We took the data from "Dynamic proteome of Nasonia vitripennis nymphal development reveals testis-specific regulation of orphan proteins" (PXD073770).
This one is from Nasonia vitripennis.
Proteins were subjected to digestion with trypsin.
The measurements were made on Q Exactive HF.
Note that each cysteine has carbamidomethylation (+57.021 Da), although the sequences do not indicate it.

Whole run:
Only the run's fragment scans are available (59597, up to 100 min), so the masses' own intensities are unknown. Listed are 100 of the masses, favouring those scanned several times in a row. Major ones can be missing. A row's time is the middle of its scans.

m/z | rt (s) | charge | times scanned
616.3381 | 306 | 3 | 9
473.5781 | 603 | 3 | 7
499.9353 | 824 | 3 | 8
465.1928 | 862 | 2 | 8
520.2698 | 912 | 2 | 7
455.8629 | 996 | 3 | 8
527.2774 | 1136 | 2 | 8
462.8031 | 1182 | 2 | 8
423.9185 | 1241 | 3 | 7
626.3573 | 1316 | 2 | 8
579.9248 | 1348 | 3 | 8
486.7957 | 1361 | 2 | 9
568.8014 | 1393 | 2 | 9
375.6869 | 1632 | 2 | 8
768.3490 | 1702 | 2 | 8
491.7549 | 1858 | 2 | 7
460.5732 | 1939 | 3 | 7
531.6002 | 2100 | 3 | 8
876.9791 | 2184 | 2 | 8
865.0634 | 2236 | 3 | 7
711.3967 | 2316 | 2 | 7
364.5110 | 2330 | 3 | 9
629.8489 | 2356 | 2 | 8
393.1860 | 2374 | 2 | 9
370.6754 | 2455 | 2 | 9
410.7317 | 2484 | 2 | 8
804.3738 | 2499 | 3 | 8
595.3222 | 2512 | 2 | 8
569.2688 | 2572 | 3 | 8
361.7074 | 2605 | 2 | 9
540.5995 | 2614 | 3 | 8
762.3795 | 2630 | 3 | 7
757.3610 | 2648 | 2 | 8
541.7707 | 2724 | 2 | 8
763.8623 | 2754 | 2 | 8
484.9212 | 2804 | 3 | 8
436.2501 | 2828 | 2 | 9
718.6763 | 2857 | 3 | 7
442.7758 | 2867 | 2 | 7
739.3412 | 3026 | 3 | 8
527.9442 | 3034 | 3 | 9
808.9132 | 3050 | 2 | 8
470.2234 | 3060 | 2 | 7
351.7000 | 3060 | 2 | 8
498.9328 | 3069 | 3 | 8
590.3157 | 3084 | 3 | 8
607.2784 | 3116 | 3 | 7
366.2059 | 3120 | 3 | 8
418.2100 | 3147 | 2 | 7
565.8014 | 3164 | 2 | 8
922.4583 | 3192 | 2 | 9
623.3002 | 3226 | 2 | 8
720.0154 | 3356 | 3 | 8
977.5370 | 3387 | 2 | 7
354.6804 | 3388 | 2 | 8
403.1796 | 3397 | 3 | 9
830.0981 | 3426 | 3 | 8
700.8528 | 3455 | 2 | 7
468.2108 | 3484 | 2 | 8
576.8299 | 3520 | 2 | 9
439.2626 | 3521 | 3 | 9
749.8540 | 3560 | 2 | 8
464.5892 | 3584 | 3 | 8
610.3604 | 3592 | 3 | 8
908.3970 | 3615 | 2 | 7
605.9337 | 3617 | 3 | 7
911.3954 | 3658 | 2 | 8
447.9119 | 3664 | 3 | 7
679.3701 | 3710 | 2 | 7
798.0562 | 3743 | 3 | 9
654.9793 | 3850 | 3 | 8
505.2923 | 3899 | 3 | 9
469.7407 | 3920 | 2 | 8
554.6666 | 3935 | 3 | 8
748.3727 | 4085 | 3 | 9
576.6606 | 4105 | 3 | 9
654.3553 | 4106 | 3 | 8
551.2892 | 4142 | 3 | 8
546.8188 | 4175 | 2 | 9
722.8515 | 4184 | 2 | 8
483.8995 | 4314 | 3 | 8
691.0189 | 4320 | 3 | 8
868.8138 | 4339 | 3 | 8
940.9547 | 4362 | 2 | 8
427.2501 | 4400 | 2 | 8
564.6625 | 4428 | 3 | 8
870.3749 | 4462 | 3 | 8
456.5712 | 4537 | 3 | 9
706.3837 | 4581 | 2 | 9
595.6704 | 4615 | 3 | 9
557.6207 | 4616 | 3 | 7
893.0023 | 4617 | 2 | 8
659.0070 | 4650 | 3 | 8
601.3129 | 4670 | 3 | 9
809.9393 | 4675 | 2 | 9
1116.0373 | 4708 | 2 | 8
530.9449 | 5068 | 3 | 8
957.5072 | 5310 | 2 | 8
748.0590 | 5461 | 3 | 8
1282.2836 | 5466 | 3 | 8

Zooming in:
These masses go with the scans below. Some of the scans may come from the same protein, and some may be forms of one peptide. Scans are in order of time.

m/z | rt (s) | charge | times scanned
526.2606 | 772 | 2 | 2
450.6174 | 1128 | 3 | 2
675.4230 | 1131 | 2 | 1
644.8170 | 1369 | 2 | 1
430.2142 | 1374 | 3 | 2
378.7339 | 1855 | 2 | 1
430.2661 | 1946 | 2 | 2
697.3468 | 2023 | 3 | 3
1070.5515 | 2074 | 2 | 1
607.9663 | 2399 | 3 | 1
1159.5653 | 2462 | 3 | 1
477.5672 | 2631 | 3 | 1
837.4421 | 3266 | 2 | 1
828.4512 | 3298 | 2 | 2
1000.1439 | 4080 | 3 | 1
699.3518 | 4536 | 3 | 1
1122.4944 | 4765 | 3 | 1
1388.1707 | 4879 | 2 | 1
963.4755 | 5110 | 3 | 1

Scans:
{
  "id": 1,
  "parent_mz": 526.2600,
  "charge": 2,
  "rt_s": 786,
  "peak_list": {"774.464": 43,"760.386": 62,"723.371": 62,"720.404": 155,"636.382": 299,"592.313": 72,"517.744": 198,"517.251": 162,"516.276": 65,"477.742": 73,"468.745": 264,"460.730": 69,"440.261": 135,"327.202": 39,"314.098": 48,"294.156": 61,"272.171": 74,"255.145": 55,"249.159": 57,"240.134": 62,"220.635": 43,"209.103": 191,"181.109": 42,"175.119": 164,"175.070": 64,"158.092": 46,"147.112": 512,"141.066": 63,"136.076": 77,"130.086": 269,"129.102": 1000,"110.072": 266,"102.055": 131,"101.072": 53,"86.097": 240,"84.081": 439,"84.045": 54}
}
Suggested sequence: none found

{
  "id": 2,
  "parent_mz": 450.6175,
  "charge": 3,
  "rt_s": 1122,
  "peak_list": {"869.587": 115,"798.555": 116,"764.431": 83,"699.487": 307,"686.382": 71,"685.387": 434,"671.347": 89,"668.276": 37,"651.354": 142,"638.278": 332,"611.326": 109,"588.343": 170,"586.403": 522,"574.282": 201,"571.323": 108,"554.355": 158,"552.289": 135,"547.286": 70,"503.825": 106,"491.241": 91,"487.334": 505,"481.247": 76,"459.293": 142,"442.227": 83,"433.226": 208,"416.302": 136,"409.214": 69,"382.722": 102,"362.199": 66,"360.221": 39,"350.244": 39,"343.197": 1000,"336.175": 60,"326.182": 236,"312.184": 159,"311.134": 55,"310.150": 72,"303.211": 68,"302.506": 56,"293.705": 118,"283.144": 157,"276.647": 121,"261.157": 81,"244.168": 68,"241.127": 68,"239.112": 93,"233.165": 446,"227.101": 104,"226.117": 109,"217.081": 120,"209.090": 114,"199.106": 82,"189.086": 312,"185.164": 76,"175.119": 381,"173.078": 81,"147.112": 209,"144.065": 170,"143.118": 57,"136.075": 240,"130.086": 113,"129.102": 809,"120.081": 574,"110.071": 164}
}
Suggested sequence: NKTHAVIVALKR
Conf.: almost certain, 99%
Source protein: Proteasome subunit alpha type (100118637, A0A7M7GCB5)
Peak identities: {"imm H": 110.071, "y1": 175.119, "b2-NH3": 226.117, "b4 2+": 241.127, "y4 2+": 244.168, "b5 2+": 276.647, "y5 2+": 293.705, "y2": 303.211, "int(THA)": 310.150, "b6 2+": 326.182, "y6 2+": 350.244, "b7 2+": 382.722, "int(THAV)": 409.214, "y3": 416.302, "b4": 481.247, "y4": 487.334, "y9 2+": 503.825, "b5": 552.289, "y10 2+": 554.355, "y5": 586.403, "b6": 651.354, "y6": 699.487, "b7": 764.431, "y7": 798.555, "y8": 869.587}

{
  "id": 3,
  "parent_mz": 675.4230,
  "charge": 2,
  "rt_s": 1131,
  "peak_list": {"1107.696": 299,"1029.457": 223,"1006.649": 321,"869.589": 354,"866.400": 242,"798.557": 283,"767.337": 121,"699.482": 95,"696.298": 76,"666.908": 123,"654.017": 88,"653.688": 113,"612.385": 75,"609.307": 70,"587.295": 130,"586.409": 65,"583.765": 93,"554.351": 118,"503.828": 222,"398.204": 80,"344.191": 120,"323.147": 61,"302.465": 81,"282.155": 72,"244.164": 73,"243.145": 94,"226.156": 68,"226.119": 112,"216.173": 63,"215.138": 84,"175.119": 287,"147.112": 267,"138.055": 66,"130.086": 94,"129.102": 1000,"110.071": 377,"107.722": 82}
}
The same neutral mass as scan 2, at another charge and at about the same time. Recurring here: that scan's y1, y5, y6, y7, y8, y9 2+ and y10 2+.
Suggested sequence: NKTHAVIVALKR
Conf.: almost certain, 99%
Source protein: Proteasome subunit alpha type (100118637, A0A7M7GCB5)
Peak identities: {"imm H": 110.071, "y1": 175.119, "b2-NH3": 226.119, "b2": 243.145, "b3": 344.191, "y9 2+": 503.828, "y10 2+": 554.351, "y5": 586.409, "precursor-NH3 2+": 666.908, "y6": 699.482, "y7": 798.557, "y8": 869.589, "y9": 1006.649, "y10": 1107.696}

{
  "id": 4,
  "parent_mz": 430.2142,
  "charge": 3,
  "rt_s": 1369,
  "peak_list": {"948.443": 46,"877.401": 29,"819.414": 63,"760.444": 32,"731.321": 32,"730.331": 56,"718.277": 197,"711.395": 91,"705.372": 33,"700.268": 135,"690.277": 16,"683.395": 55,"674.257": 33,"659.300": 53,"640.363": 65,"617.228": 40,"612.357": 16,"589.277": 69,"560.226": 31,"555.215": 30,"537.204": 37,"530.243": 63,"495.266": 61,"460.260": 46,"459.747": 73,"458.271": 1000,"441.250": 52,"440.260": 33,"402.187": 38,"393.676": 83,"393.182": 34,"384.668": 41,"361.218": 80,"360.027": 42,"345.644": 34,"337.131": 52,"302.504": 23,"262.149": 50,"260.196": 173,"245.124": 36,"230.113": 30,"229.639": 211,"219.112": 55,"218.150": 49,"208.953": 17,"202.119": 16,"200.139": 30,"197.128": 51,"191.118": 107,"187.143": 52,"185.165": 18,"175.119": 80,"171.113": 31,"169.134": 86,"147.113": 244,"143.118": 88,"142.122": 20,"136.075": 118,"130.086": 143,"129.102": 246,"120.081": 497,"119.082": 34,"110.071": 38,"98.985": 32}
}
Suggested sequence: YSHDNTLPVSR
Conf.: almost certain, 99%
Source protein: Proteasome subunit alpha type (100118637, A0A7M7GCB5)
Peak identities: {"imm H": 110.071, "imm Y": 136.075, "y1": 175.119, "y4 2+": 229.639, "y2-NH3": 245.124, "y2": 262.149, "y3": 361.218, "y4-H2O": 440.260, "y4": 458.271, "b5": 617.228, "b6-H2O": 700.268, "b6": 718.277}

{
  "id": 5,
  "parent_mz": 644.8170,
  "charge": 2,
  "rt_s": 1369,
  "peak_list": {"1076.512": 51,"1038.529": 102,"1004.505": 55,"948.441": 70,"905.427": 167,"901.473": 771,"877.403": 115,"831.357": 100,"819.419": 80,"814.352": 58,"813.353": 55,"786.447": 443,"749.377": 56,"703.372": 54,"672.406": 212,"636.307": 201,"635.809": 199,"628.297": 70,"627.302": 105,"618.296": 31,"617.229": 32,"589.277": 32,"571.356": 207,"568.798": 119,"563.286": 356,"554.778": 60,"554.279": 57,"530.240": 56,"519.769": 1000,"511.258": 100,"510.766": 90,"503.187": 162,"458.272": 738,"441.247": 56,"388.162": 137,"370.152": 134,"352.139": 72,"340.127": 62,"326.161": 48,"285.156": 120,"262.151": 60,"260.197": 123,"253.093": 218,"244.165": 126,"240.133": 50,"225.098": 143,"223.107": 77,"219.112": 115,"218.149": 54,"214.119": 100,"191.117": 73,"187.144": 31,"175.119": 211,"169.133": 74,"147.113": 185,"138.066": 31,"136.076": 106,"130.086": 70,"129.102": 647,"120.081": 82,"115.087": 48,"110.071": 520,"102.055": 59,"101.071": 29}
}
The same neutral mass as scan 4, at another charge and at about the same time. Recurring here: that scan's b5, y1, y2 and y4.
Suggested sequence: YSHDNTLPVSR
Conf.: almost certain, 99%
Source protein: Proteasome subunit alpha type (100118637, A0A7M7GCB5)
Peak identities: {"imm H": 110.071, "imm Y": 136.076, "y1": 175.119, "a2": 223.107, "int(SH)": 225.098, "int(HD)": 253.093, "y2": 262.151, "int(SHD)": 340.127, "b3-H2O": 370.152, "b3": 388.162, "y4-NH3": 441.247, "y4": 458.272, "b4": 503.187, "y9-H2O 2+": 510.766, "y9-NH3 2+": 511.258, "y9 2+": 519.769, "y10-H2O 2+": 554.279, "y10-NH3 2+": 554.778, "y10 2+": 563.286, "y5": 571.356, "b5": 617.229, "precursor-H2O 2+": 635.809, "precursor-NH3 2+": 636.307, "y6": 672.406, "y7": 786.447, "b7-H2O": 813.353, "b7-H2O isotope": 814.352, "b7": 831.357, "y8": 901.473, "y9": 1038.529}

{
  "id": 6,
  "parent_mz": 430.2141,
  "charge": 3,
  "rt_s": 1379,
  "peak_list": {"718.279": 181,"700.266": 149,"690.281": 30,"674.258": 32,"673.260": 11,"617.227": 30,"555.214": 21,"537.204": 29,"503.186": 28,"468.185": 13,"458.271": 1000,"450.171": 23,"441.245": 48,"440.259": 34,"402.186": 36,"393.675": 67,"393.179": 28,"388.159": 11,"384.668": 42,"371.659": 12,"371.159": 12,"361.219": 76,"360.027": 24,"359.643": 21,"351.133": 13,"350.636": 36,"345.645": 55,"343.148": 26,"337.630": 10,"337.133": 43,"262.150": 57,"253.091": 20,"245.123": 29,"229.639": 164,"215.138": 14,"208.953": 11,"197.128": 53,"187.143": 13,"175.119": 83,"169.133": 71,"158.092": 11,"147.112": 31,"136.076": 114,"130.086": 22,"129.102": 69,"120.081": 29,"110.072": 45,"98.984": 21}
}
The same precursor as scan 4 and at about the same time. Recurring here: scan 4's b5, b6, y1, y2, y3, y4 and y4 2+.
Suggested sequence: YSHDNTLPVSR
Conf.: almost certain, 99%
Source protein: Proteasome subunit alpha type (100118637, A0A7M7GCB5)
Peak identities: {"imm H": 110.072, "imm Y": 136.076, "y1-NH3": 158.092, "int(PV-CO)": 169.133, "y1": 175.119, "int(TL-CO)": 187.143, "int(PV)": 197.128, "int(TL)": 215.138, "y4 2+": 229.639, "y2-NH3": 245.123, "int(HD)": 253.091, "y2": 262.150, "b6-H2O 2+": 350.636, "b6-NH3 2+": 351.133, "b6 2+": 359.643, "y3": 361.219, "b3": 388.159, "y4-H2O": 440.259, "y4-NH3": 441.245, "y4": 458.271, "int(HDNT)": 468.185, "b4": 503.186, "b5": 617.227, "a6": 690.281, "b6-H2O": 700.266, "b6": 718.279}

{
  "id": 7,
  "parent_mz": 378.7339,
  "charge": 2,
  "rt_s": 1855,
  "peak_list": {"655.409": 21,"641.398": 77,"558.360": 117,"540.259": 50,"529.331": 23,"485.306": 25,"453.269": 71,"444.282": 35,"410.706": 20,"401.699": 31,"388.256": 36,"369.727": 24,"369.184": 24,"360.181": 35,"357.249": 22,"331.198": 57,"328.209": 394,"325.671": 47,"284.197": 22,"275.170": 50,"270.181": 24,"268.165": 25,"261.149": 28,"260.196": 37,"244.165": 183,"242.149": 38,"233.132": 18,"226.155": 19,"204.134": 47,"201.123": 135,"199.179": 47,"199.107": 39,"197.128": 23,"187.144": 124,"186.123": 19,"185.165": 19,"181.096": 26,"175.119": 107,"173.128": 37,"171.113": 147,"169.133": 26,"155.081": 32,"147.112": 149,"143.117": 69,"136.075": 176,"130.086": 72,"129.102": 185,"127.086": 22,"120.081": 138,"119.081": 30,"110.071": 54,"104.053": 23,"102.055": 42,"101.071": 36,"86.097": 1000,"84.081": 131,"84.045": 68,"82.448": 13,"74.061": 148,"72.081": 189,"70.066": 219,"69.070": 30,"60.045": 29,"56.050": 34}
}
Suggested sequence: TPGLLAGK
Conf.: almost certain, 99%
Source protein: (3R)-3-hydroxyacyl-CoA dehydrogenase (A0A7M7QZZ2)
Peak identities: {"imm P": 70.066, "a1": 74.061, "imm K-NH3": 84.081, "imm L/I": 86.097, "int(PG-CO)": 127.086, "y1-H2O": 129.102, "y1-NH3": 130.086, "y1": 147.112, "int(PG)": 155.081, "a2": 171.113, "b2-H2O": 181.096, "y2-H2O": 186.123, "b2": 199.107, "y2": 204.134, "int(LAG)": 242.149, "int(PGL)": 268.165, "y3": 275.170, "int(GLL)": 284.197, "y7 2+": 328.209, "precursor-H2O 2+": 369.727, "y4": 388.256, "y6": 558.360, "y7": 655.409}

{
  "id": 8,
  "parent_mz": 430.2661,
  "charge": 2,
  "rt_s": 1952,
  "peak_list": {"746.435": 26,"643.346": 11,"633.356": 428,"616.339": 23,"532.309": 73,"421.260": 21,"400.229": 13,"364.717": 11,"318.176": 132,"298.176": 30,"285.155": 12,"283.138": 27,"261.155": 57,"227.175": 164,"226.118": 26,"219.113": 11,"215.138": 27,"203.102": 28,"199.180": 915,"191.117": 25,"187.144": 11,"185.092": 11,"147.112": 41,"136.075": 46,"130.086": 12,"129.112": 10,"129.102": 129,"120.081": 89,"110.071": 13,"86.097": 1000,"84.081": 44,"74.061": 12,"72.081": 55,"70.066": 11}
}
Suggested sequence: LITTLGNK
Conf.: almost certain, 99%
Source protein: Proteasome subunit alpha type (100118637, A0A7M7GCB5)
Peak identities: {"imm T": 74.061, "imm K-NH3": 84.081, "imm L/I": 86.097, "y1-H2O": 129.102, "y1-NH3": 130.086, "y1": 147.112, "int(TT-H2O)": 185.092, "int(IT-CO)": 187.144, "a2": 199.180, "int(TT)": 203.102, "int(IT)": 215.138, "b2": 227.175, "y2": 261.155, "int(LGN)": 285.155, "y3": 318.176, "y7-H2O 2+": 364.717, "precursor-H2O 2+": 421.260, "y5": 532.309, "y6": 633.356, "y7": 746.435}

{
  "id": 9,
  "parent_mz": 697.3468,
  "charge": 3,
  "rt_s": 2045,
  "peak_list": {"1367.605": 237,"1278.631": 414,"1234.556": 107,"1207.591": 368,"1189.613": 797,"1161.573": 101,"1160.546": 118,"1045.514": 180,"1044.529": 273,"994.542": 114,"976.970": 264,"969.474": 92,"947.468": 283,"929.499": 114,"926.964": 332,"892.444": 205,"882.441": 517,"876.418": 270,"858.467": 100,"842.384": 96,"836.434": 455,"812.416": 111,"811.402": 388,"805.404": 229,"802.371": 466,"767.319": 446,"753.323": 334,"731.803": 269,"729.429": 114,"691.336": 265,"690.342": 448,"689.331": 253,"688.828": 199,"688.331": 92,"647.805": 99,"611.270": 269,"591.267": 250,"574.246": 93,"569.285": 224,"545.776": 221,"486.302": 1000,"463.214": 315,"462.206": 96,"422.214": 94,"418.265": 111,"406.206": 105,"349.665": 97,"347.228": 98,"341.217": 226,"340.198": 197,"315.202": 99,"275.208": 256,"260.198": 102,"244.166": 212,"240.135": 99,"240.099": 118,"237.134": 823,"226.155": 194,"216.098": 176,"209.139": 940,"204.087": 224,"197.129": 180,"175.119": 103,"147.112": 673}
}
Suggested sequence: unidentified
Seems to contain ions of: HVANFEIAYDAEKDPNKK, charge 3, m/z 697.02; its peaks: y1 147.112, b2 237.134, y2 275.208, b4 422.214, y4 486.302, b5 569.285, y6 729.429, y7 858.467, b8 882.441, y8 929.499, y9 1044.529, b9 1045.514, y10 1207.591, y11 1278.631

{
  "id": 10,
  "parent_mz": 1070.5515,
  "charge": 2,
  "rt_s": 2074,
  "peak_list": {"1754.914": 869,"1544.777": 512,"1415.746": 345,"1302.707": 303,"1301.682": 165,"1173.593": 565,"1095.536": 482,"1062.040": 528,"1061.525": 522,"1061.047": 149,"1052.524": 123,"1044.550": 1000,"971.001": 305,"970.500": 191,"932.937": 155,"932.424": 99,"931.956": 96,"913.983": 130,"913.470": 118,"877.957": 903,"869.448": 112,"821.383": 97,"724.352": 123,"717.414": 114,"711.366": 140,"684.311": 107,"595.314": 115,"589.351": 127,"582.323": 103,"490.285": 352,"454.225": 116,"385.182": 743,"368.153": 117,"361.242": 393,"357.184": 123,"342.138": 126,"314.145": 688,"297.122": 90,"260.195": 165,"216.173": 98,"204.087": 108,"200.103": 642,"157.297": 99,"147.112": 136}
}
Suggested sequence: AQNAPIENKEPTEQVETIK with an M+1 precursor
Conf.: almost certain, 99%
Source protein: Uncharacterized protein (A0A7M7QIR7)
Peak identities: {"y1": 147.112, "b2": 200.103, "y2": 260.195, "b3-NH3": 297.122, "b3": 314.145, "a4": 357.184, "y3": 361.242, "b4-NH3": 368.153, "b4": 385.182, "int(PIEN)": 454.225, "y4": 490.285, "int(PIENK)": 582.323, "y5": 589.351, "b6": 595.314, "int(PIENKE)": 711.366, "y6": 717.414, "b7": 724.352, "b8-NH3": 821.383, "y15-NH3 2+": 869.448, "y15 2+": 877.957, "y16 2+": 913.470, "y17 2+": 970.500, "y17 2+ isotope": 971.001, "y9": 1044.550, "precursor-H2O 2+": 1061.047, "precursor-NH3 2+": 1061.525, "b10": 1095.536, "y10": 1173.593, "y11": 1301.682, "y12": 1415.746, "y13": 1544.777, "y15": 1754.914}

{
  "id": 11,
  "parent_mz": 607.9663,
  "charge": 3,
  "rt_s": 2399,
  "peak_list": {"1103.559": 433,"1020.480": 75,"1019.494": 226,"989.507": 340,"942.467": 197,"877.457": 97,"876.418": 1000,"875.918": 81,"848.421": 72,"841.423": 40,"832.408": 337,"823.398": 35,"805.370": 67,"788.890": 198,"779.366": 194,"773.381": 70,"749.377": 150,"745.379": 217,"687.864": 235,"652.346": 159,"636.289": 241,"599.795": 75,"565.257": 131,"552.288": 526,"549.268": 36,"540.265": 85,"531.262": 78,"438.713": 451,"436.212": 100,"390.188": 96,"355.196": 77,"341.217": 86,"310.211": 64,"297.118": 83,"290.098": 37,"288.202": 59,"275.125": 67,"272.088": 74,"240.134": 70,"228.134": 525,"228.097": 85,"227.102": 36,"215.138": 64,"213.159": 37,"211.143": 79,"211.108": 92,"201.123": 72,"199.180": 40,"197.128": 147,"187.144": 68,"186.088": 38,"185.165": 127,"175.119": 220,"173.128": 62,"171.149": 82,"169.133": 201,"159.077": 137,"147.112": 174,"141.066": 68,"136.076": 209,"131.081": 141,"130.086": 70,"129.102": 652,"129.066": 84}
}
Suggested sequence: ASSSDASLPEKLAESSSR
Conf.: almost certain, 99%
Source protein: Uncharacterized protein (A0A7M7QIR7)
Peak identities: {"a2": 131.081, "b2-H2O": 141.066, "b2": 159.077, "y1": 175.119, "b3-H2O": 228.097, "int(SSD-H2O)": 272.088, "int(SSD)": 290.098, "int(PEK)": 355.196, "y4": 436.212, "y10 2+": 552.288, "y5": 565.257, "y6": 636.289, "y12 2+": 652.346, "y13 2+": 687.864, "y14 2+": 745.379, "y7": 749.377, "y15 2+": 788.890, "y16-H2O 2+": 823.398, "y16 2+": 832.408, "y17 2+": 875.918, "y10": 1103.559}

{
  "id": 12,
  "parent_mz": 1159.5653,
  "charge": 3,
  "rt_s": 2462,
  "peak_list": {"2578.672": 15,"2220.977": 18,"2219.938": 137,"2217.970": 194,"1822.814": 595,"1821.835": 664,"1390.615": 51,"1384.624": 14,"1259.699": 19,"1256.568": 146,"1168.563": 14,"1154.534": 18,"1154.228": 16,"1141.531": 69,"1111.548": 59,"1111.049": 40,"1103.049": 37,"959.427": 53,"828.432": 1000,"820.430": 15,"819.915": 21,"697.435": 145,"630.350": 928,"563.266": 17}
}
Suggested sequence: GRPTEGEIVSDDQPPQDPPSDPGHRDPVVAVGR
Conf.: about even, 60%
Source protein: Proteasome subunit alpha type (100118637, A0A7M7GCB5), if the peptide is right
Peak identities: {"int(PGHRD)": 563.266, "y12 2+": 630.350, "y7": 697.435, "y16-NH3 2+": 819.915, "y16 2+": 828.432, "y21 2+": 1111.049, "y21 2+ isotope": 1111.548, "b11": 1141.531, "y22 2+": 1168.563, "b12": 1256.568, "y12": 1259.699, "b13": 1384.624, "b26 2+": 1390.615, "b17": 1821.835, "b21": 2217.970}

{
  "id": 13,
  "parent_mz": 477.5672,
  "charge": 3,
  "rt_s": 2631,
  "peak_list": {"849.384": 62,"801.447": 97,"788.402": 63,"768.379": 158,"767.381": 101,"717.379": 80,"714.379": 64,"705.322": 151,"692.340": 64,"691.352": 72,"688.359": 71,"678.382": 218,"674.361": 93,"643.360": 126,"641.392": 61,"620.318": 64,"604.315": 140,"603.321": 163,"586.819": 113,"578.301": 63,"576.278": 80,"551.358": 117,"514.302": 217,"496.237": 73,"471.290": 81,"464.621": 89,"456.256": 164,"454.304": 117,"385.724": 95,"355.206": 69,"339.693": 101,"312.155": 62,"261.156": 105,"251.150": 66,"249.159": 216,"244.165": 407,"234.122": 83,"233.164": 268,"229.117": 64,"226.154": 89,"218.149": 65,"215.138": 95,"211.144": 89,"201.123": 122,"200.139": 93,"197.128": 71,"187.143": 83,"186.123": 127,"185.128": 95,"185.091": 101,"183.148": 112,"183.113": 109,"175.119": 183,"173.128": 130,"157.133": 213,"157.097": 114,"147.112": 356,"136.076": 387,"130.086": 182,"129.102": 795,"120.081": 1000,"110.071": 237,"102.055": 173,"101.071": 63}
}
Suggested sequence: SPESIENAFTHAK
Conf.: almost certain, 99%
Source protein: (3R)-3-hydroxyacyl-CoA dehydrogenase (A0A7M7QZZ2)
Peak identities: {"imm E": 102.055, "imm H": 110.071, "imm F": 120.081, "y1-H2O": 129.102, "y1-NH3": 130.086, "y1": 147.112, "a2": 157.097, "b2": 185.091, "y2-H2O": 200.139, "y2-NH3": 201.123, "y2": 218.149, "y3": 355.206, "y4": 456.256, "b5-H2O": 496.237, "y5": 603.321, "y6": 674.361, "y7": 788.402}

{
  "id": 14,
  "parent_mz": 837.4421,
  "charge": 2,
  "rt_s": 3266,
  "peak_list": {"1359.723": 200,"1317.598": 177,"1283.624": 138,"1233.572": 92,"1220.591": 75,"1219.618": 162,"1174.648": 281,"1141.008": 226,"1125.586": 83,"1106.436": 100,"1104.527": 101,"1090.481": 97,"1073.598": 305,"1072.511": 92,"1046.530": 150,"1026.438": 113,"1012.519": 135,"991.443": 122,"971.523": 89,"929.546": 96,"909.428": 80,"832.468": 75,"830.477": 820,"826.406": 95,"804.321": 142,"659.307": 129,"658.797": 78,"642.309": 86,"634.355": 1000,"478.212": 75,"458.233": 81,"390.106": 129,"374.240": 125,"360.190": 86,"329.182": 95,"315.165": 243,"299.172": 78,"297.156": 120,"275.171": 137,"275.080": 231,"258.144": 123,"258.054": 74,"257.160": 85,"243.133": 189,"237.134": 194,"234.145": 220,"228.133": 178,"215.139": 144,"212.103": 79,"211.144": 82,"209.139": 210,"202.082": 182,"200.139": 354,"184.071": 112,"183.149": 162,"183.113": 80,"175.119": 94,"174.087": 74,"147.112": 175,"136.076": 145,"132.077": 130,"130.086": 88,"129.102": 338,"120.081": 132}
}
Suggested sequence: NSLGQTGSVPVPYVQK
Conf.: highly likely, 90%
Source protein: Adapter molecule Crk (100119269, A0A7M7G2D6)
Peak identities: {"y1-H2O": 129.102, "y1-NH3": 130.086, "imm Y": 136.076, "y1": 147.112, "a2": 174.087, "b2-H2O": 184.071, "int(VQ-CO)": 200.139, "b2": 202.082, "int(VQ)": 228.133, "y2-H2O": 257.160, "y2-NH3": 258.144, "y2": 275.171, "b3-H2O": 297.156, "int(LGQ)": 299.172, "b3": 315.165, "int(VPY)": 360.190, "y3": 374.240, "y5": 634.355, "b9-H2O": 826.406, "y7": 830.477, "y8": 929.546, "y10": 1073.598, "y11": 1174.648, "b13-NH3": 1283.624, "y13": 1359.723}

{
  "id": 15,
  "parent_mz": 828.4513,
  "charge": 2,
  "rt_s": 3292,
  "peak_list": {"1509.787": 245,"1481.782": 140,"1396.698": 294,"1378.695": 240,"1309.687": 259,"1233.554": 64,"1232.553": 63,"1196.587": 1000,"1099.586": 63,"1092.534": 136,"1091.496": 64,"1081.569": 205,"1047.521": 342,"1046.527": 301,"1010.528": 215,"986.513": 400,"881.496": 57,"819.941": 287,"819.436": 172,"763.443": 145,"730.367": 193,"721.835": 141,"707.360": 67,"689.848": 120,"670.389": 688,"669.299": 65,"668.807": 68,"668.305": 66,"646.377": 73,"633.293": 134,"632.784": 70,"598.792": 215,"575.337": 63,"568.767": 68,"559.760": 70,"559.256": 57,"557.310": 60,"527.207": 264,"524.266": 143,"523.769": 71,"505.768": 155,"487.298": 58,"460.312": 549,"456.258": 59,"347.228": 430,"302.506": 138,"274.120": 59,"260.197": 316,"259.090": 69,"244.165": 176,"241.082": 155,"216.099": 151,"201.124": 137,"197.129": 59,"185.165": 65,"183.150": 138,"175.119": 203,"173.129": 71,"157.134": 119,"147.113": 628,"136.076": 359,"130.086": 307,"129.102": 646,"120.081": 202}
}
Suggested sequence: ALRDTLPNEADLSIK
Conf.: almost certain, 99%
Source protein: Proteasome subunit alpha type (100118637, A0A7M7GCB5)
Peak identities: {"y1-H2O": 129.102, "y1-NH3": 130.086, "y1": 147.113, "a2": 157.134, "int(LS-CO)": 173.129, "int(LS)": 201.124, "y2": 260.197, "y3": 347.228, "b4": 456.258, "y4": 460.312, "b9 2+": 505.768, "int(PNEAD)": 527.207, "b5": 557.310, "y5": 575.337, "b11 2+": 598.792, "y6": 646.377, "b6": 670.389, "b13-H2O 2+": 689.848, "precursor-H2O 2+": 819.436, "precursor-NH3 2+": 819.941, "b8": 881.496, "y9": 986.513, "b9": 1010.528, "b10": 1081.569, "y10": 1099.586, "b11": 1196.587, "b12": 1309.687, "b13-H2O": 1378.695, "b13": 1396.698, "b14": 1509.787}

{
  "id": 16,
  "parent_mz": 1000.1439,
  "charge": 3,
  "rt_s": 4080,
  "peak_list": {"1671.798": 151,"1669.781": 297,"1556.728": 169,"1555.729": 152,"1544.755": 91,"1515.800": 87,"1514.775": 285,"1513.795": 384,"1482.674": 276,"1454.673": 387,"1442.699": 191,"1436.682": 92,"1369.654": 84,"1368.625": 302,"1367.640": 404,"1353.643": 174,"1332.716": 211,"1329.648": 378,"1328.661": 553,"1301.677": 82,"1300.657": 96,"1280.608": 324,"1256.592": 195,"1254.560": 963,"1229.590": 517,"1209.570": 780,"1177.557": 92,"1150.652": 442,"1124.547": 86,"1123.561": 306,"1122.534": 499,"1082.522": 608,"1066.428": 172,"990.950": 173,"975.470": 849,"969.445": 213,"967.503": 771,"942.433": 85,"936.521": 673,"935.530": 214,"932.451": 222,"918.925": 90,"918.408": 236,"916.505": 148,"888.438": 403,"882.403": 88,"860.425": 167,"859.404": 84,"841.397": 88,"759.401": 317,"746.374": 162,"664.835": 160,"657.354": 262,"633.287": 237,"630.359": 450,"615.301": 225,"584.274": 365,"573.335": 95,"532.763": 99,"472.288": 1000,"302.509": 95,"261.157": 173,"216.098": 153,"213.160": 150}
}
Suggested sequence: DRQPSPNSSLFVNTSSASFSEEGTPSLR with an M+1 precursor
Conf.: almost certain, 99%
Source protein: Uncharacterized protein (A0A7M7QIR7)
Peak identities: {"int(NT)": 216.098, "int(LF)": 261.157, "y4": 472.288, "b10-H2O 2+": 532.763, "y5": 573.335, "b5": 584.274, "b11 2+": 615.301, "y6": 630.359, "b12 2+": 664.835, "y7": 759.401, "b16 2+": 859.404, "b8": 882.403, "y8": 888.438, "b9": 969.445, "y9": 975.470, "b10": 1082.522, "y10": 1122.534, "y11": 1209.570, "b11": 1229.590, "b24-H2O 2+": 1254.560, "y12": 1280.608, "a12": 1300.657, "b12": 1328.661, "y13": 1367.640, "y14-H2O": 1436.682, "b13": 1442.699, "y14": 1454.673, "y15": 1555.729, "y15 isotope": 1556.728, "y16": 1669.781}

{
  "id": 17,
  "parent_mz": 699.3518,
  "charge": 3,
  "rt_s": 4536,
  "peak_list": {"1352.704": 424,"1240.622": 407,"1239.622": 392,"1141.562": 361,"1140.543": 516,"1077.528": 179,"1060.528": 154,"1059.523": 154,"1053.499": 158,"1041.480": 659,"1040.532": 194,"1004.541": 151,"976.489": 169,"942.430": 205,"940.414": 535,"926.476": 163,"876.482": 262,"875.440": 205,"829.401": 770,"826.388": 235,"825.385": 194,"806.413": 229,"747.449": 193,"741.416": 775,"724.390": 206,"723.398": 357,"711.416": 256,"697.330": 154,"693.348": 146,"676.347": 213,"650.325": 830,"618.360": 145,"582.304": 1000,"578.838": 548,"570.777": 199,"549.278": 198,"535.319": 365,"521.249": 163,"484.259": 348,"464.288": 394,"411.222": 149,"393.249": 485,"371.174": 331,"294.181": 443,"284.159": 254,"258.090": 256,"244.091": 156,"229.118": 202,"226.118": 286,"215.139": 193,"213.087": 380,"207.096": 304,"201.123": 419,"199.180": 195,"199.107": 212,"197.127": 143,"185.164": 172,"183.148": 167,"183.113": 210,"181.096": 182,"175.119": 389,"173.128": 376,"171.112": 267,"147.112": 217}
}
Suggested sequence: Q[+0.9840]DASDLLMSEKEGGVFLVR with an M+1 precursor
Conf.: less likely, 35%
Other possibilities: QDASDLLMSEKEGGVFLVR with an M+2 precursor, less likely, 15%
A deamidated peptide is hard to tell from a heavier isotope of the unmodified one.
Source protein: Adapter molecule Crk (100119269, A0A7M7G2D6), if the peptide is right
Peak identities (first sequence): {"y1": 175.119, "y12 2+": 676.347, "precursor-NH3 3+": 693.348, "y13-NH3 2+": 724.390, "y7": 747.449, "y8": 876.482}

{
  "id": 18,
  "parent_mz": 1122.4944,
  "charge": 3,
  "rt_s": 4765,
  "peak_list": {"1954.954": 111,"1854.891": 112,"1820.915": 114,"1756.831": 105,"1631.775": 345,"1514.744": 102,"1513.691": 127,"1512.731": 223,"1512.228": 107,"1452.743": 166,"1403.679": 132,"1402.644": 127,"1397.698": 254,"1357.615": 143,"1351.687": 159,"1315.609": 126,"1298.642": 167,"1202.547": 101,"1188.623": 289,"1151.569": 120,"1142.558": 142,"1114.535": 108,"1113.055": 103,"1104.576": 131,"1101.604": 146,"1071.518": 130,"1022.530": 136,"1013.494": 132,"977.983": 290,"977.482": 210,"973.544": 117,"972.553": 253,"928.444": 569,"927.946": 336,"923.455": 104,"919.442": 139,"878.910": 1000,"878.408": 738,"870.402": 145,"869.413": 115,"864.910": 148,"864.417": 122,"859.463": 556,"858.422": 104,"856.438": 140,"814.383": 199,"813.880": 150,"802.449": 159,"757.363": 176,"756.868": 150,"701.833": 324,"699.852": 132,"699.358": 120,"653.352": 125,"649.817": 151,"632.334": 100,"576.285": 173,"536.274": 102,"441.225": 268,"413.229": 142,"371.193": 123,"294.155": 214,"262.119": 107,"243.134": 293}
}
Suggested sequence: VGHFPFTHVEFVDNEVVANEDCDDNSQEI with an M+3 precursor
Conf.: more likely than not, 75%
Source protein: Adapter molecule Crk (100119269, A0A7M7G2D6), if the peptide is right
Peak identities: {"y2-H2O": 243.134, "b3": 294.155, "y3-H2O": 371.193, "a4": 413.229, "b4": 441.225, "b10 2+": 576.285, "b11 2+": 649.817, "b12 2+": 699.358, "b13 2+": 756.868, "b13 2+ isotope": 757.363, "b14 2+": 813.880, "b14 2+ isotope": 814.383, "b15-H2O 2+": 869.413, "b15 2+": 878.408, "b15 2+ isotope": 878.910, "b16-NH3 2+": 919.442, "b8": 923.455, "b16 2+": 927.946, "b16 2+ isotope": 928.444, "b17 2+": 977.482, "b17 2+ isotope": 977.983, "b9": 1022.530, "b10": 1151.569, "b11": 1298.642, "b12": 1397.698, "b13": 1512.731, "b16": 1854.891}

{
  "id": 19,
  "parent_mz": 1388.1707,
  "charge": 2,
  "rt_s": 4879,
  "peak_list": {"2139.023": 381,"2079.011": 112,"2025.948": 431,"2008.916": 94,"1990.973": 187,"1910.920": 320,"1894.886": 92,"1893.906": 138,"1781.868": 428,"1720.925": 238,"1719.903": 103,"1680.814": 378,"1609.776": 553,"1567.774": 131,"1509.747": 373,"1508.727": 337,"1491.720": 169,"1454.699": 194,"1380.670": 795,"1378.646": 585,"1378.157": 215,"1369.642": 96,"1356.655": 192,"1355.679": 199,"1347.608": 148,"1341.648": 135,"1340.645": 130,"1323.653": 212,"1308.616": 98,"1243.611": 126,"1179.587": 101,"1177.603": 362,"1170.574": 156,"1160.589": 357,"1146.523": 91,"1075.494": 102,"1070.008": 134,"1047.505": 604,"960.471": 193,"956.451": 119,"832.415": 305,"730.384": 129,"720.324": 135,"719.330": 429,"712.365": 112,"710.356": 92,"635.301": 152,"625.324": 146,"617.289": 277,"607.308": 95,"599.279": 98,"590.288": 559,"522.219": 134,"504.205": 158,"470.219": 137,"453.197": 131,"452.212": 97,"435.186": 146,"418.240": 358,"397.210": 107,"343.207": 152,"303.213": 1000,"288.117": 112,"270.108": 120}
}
Suggested sequence: GTEFSILDETATQGYLSQIEGDDKR with an M+2 precursor
Conf.: almost certain, 99%
Source protein: Proteasome subunit alpha type (100118637, A0A7M7GCB5)
Peak identities: {"b3-H2O": 270.108, "b3": 288.117, "y2": 303.213, "y3": 418.240, "b4": 435.186, "b5-H2O": 504.205, "b5": 522.219, "y5": 590.288, "a6": 607.308, "b6-H2O": 617.289, "b6": 635.301, "y6": 719.330, "y7": 832.415, "y8": 960.471, "y9": 1047.505, "y19 2+": 1070.008, "b10-H2O": 1075.494, "b11-H2O": 1146.523, "y10": 1160.589, "y22 2+": 1243.611, "y11": 1323.653, "precursor-H2O 2+": 1378.157, "precursor-NH3 2+": 1378.646, "y12": 1380.670, "y13": 1508.727, "y14": 1609.776, "y15": 1680.814, "y16": 1781.868, "y17": 1910.920, "y18-NH3": 2008.916, "y18": 2025.948, "y19": 2139.023}

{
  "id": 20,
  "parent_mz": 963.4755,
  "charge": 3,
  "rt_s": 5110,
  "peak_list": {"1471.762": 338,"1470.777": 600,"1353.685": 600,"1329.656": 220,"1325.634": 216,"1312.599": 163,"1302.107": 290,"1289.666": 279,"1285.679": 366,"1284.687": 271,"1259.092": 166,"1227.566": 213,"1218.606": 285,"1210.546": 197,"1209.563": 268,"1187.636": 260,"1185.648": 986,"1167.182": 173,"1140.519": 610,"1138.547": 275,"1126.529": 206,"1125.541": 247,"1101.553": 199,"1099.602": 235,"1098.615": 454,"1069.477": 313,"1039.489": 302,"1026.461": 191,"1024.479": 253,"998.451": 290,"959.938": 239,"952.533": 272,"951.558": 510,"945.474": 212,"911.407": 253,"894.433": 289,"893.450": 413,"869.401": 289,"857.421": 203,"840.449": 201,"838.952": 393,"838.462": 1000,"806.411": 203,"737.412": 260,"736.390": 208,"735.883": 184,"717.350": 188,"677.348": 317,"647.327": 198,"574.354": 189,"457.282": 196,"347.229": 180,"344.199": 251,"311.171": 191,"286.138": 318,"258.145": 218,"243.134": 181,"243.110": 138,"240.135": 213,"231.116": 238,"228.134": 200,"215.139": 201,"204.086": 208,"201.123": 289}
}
Suggested sequence: not identified

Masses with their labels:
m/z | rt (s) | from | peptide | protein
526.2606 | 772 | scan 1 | no label | -
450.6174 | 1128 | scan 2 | NKTHAVIVALKR | Proteasome subunit alpha type (A0A7M7GCB5)
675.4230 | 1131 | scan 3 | NKTHAVIVALKR | Proteasome subunit alpha type (A0A7M7GCB5)
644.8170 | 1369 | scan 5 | YSHDNTLPVSR | Proteasome subunit alpha type (A0A7M7GCB5)
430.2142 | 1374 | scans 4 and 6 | YSHDNTLPVSR | Proteasome subunit alpha type (A0A7M7GCB5)
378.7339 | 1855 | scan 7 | TPGLLAGK | (3R)-3-hydroxyacyl-CoA dehydrogenase (A0A7M7QZZ2)
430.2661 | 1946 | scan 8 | LITTLGNK | Proteasome subunit alpha type (A0A7M7GCB5)
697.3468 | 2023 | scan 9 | no label | -
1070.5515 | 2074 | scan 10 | AQNAPIENKEPTEQVETIK with an M+1 precursor | Uncharacterized protein (A0A7M7QIR7)
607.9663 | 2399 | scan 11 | ASSSDASLPEKLAESSSR | Uncharacterized protein (A0A7M7QIR7)
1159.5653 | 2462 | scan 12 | GRPTEGEIVSDDQPPQDPPSDPGHRDPVVAVGR (uncertain) | Proteasome subunit alpha type (A0A7M7GCB5), if the peptide is right
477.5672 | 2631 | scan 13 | SPESIENAFTHAK | (3R)-3-hydroxyacyl-CoA dehydrogenase (A0A7M7QZZ2)
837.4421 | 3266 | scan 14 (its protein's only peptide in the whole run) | NSLGQTGSVPVPYVQK | Adapter molecule Crk (A0A7M7G2D6) (rests on one peptide)
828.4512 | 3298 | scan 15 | ALRDTLPNEADLSIK | Proteasome subunit alpha type (A0A7M7GCB5)
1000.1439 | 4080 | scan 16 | DRQPSPNSSLFVNTSSASFSEEGTPSLR with an M+1 precursor | Uncharacterized protein (A0A7M7QIR7)
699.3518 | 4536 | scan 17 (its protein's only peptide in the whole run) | Q[+0.9840]DASDLLMSEKEGGVFLVR with an M+1 precursor (only a guess) | Adapter molecule Crk (A0A7M7G2D6), if the peptide is right (rests on one peptide)
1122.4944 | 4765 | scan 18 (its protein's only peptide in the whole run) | VGHFPFTHVEFVDNEVVANEDCDDNSQEI with an M+3 precursor (uncertain) | Adapter molecule Crk (A0A7M7G2D6), if the peptide is right (rests on one peptide)
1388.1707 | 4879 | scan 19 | GTEFSILDETATQGYLSQIEGDDKR with an M+2 precursor | Proteasome subunit alpha type (A0A7M7GCB5)
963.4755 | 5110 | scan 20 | no label | -

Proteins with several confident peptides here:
- Scans 2, 3, 4, 5, 6, 8, 15 and 19: 5 peptides of Proteasome subunit alpha type (100118637, A0A7M7GCB5). These scans cover residues 40-51, 97-115, 194-208 and 218-242 of its 285 residues. Scan 12 may belong here too.
- Scans 7 and 13: 2 peptides of (3R)-3-hydroxyacyl-CoA dehydrogenase (A0A7M7QZZ2). These scans cover residues 2-9 and 66-78 of its 250 residues.
- Scans 10, 11 and 16: 3 peptides of Uncharacterized protein (A0A7M7QIR7). These scans cover residues 32-49, 128-146 and 386-413 of its 508 residues.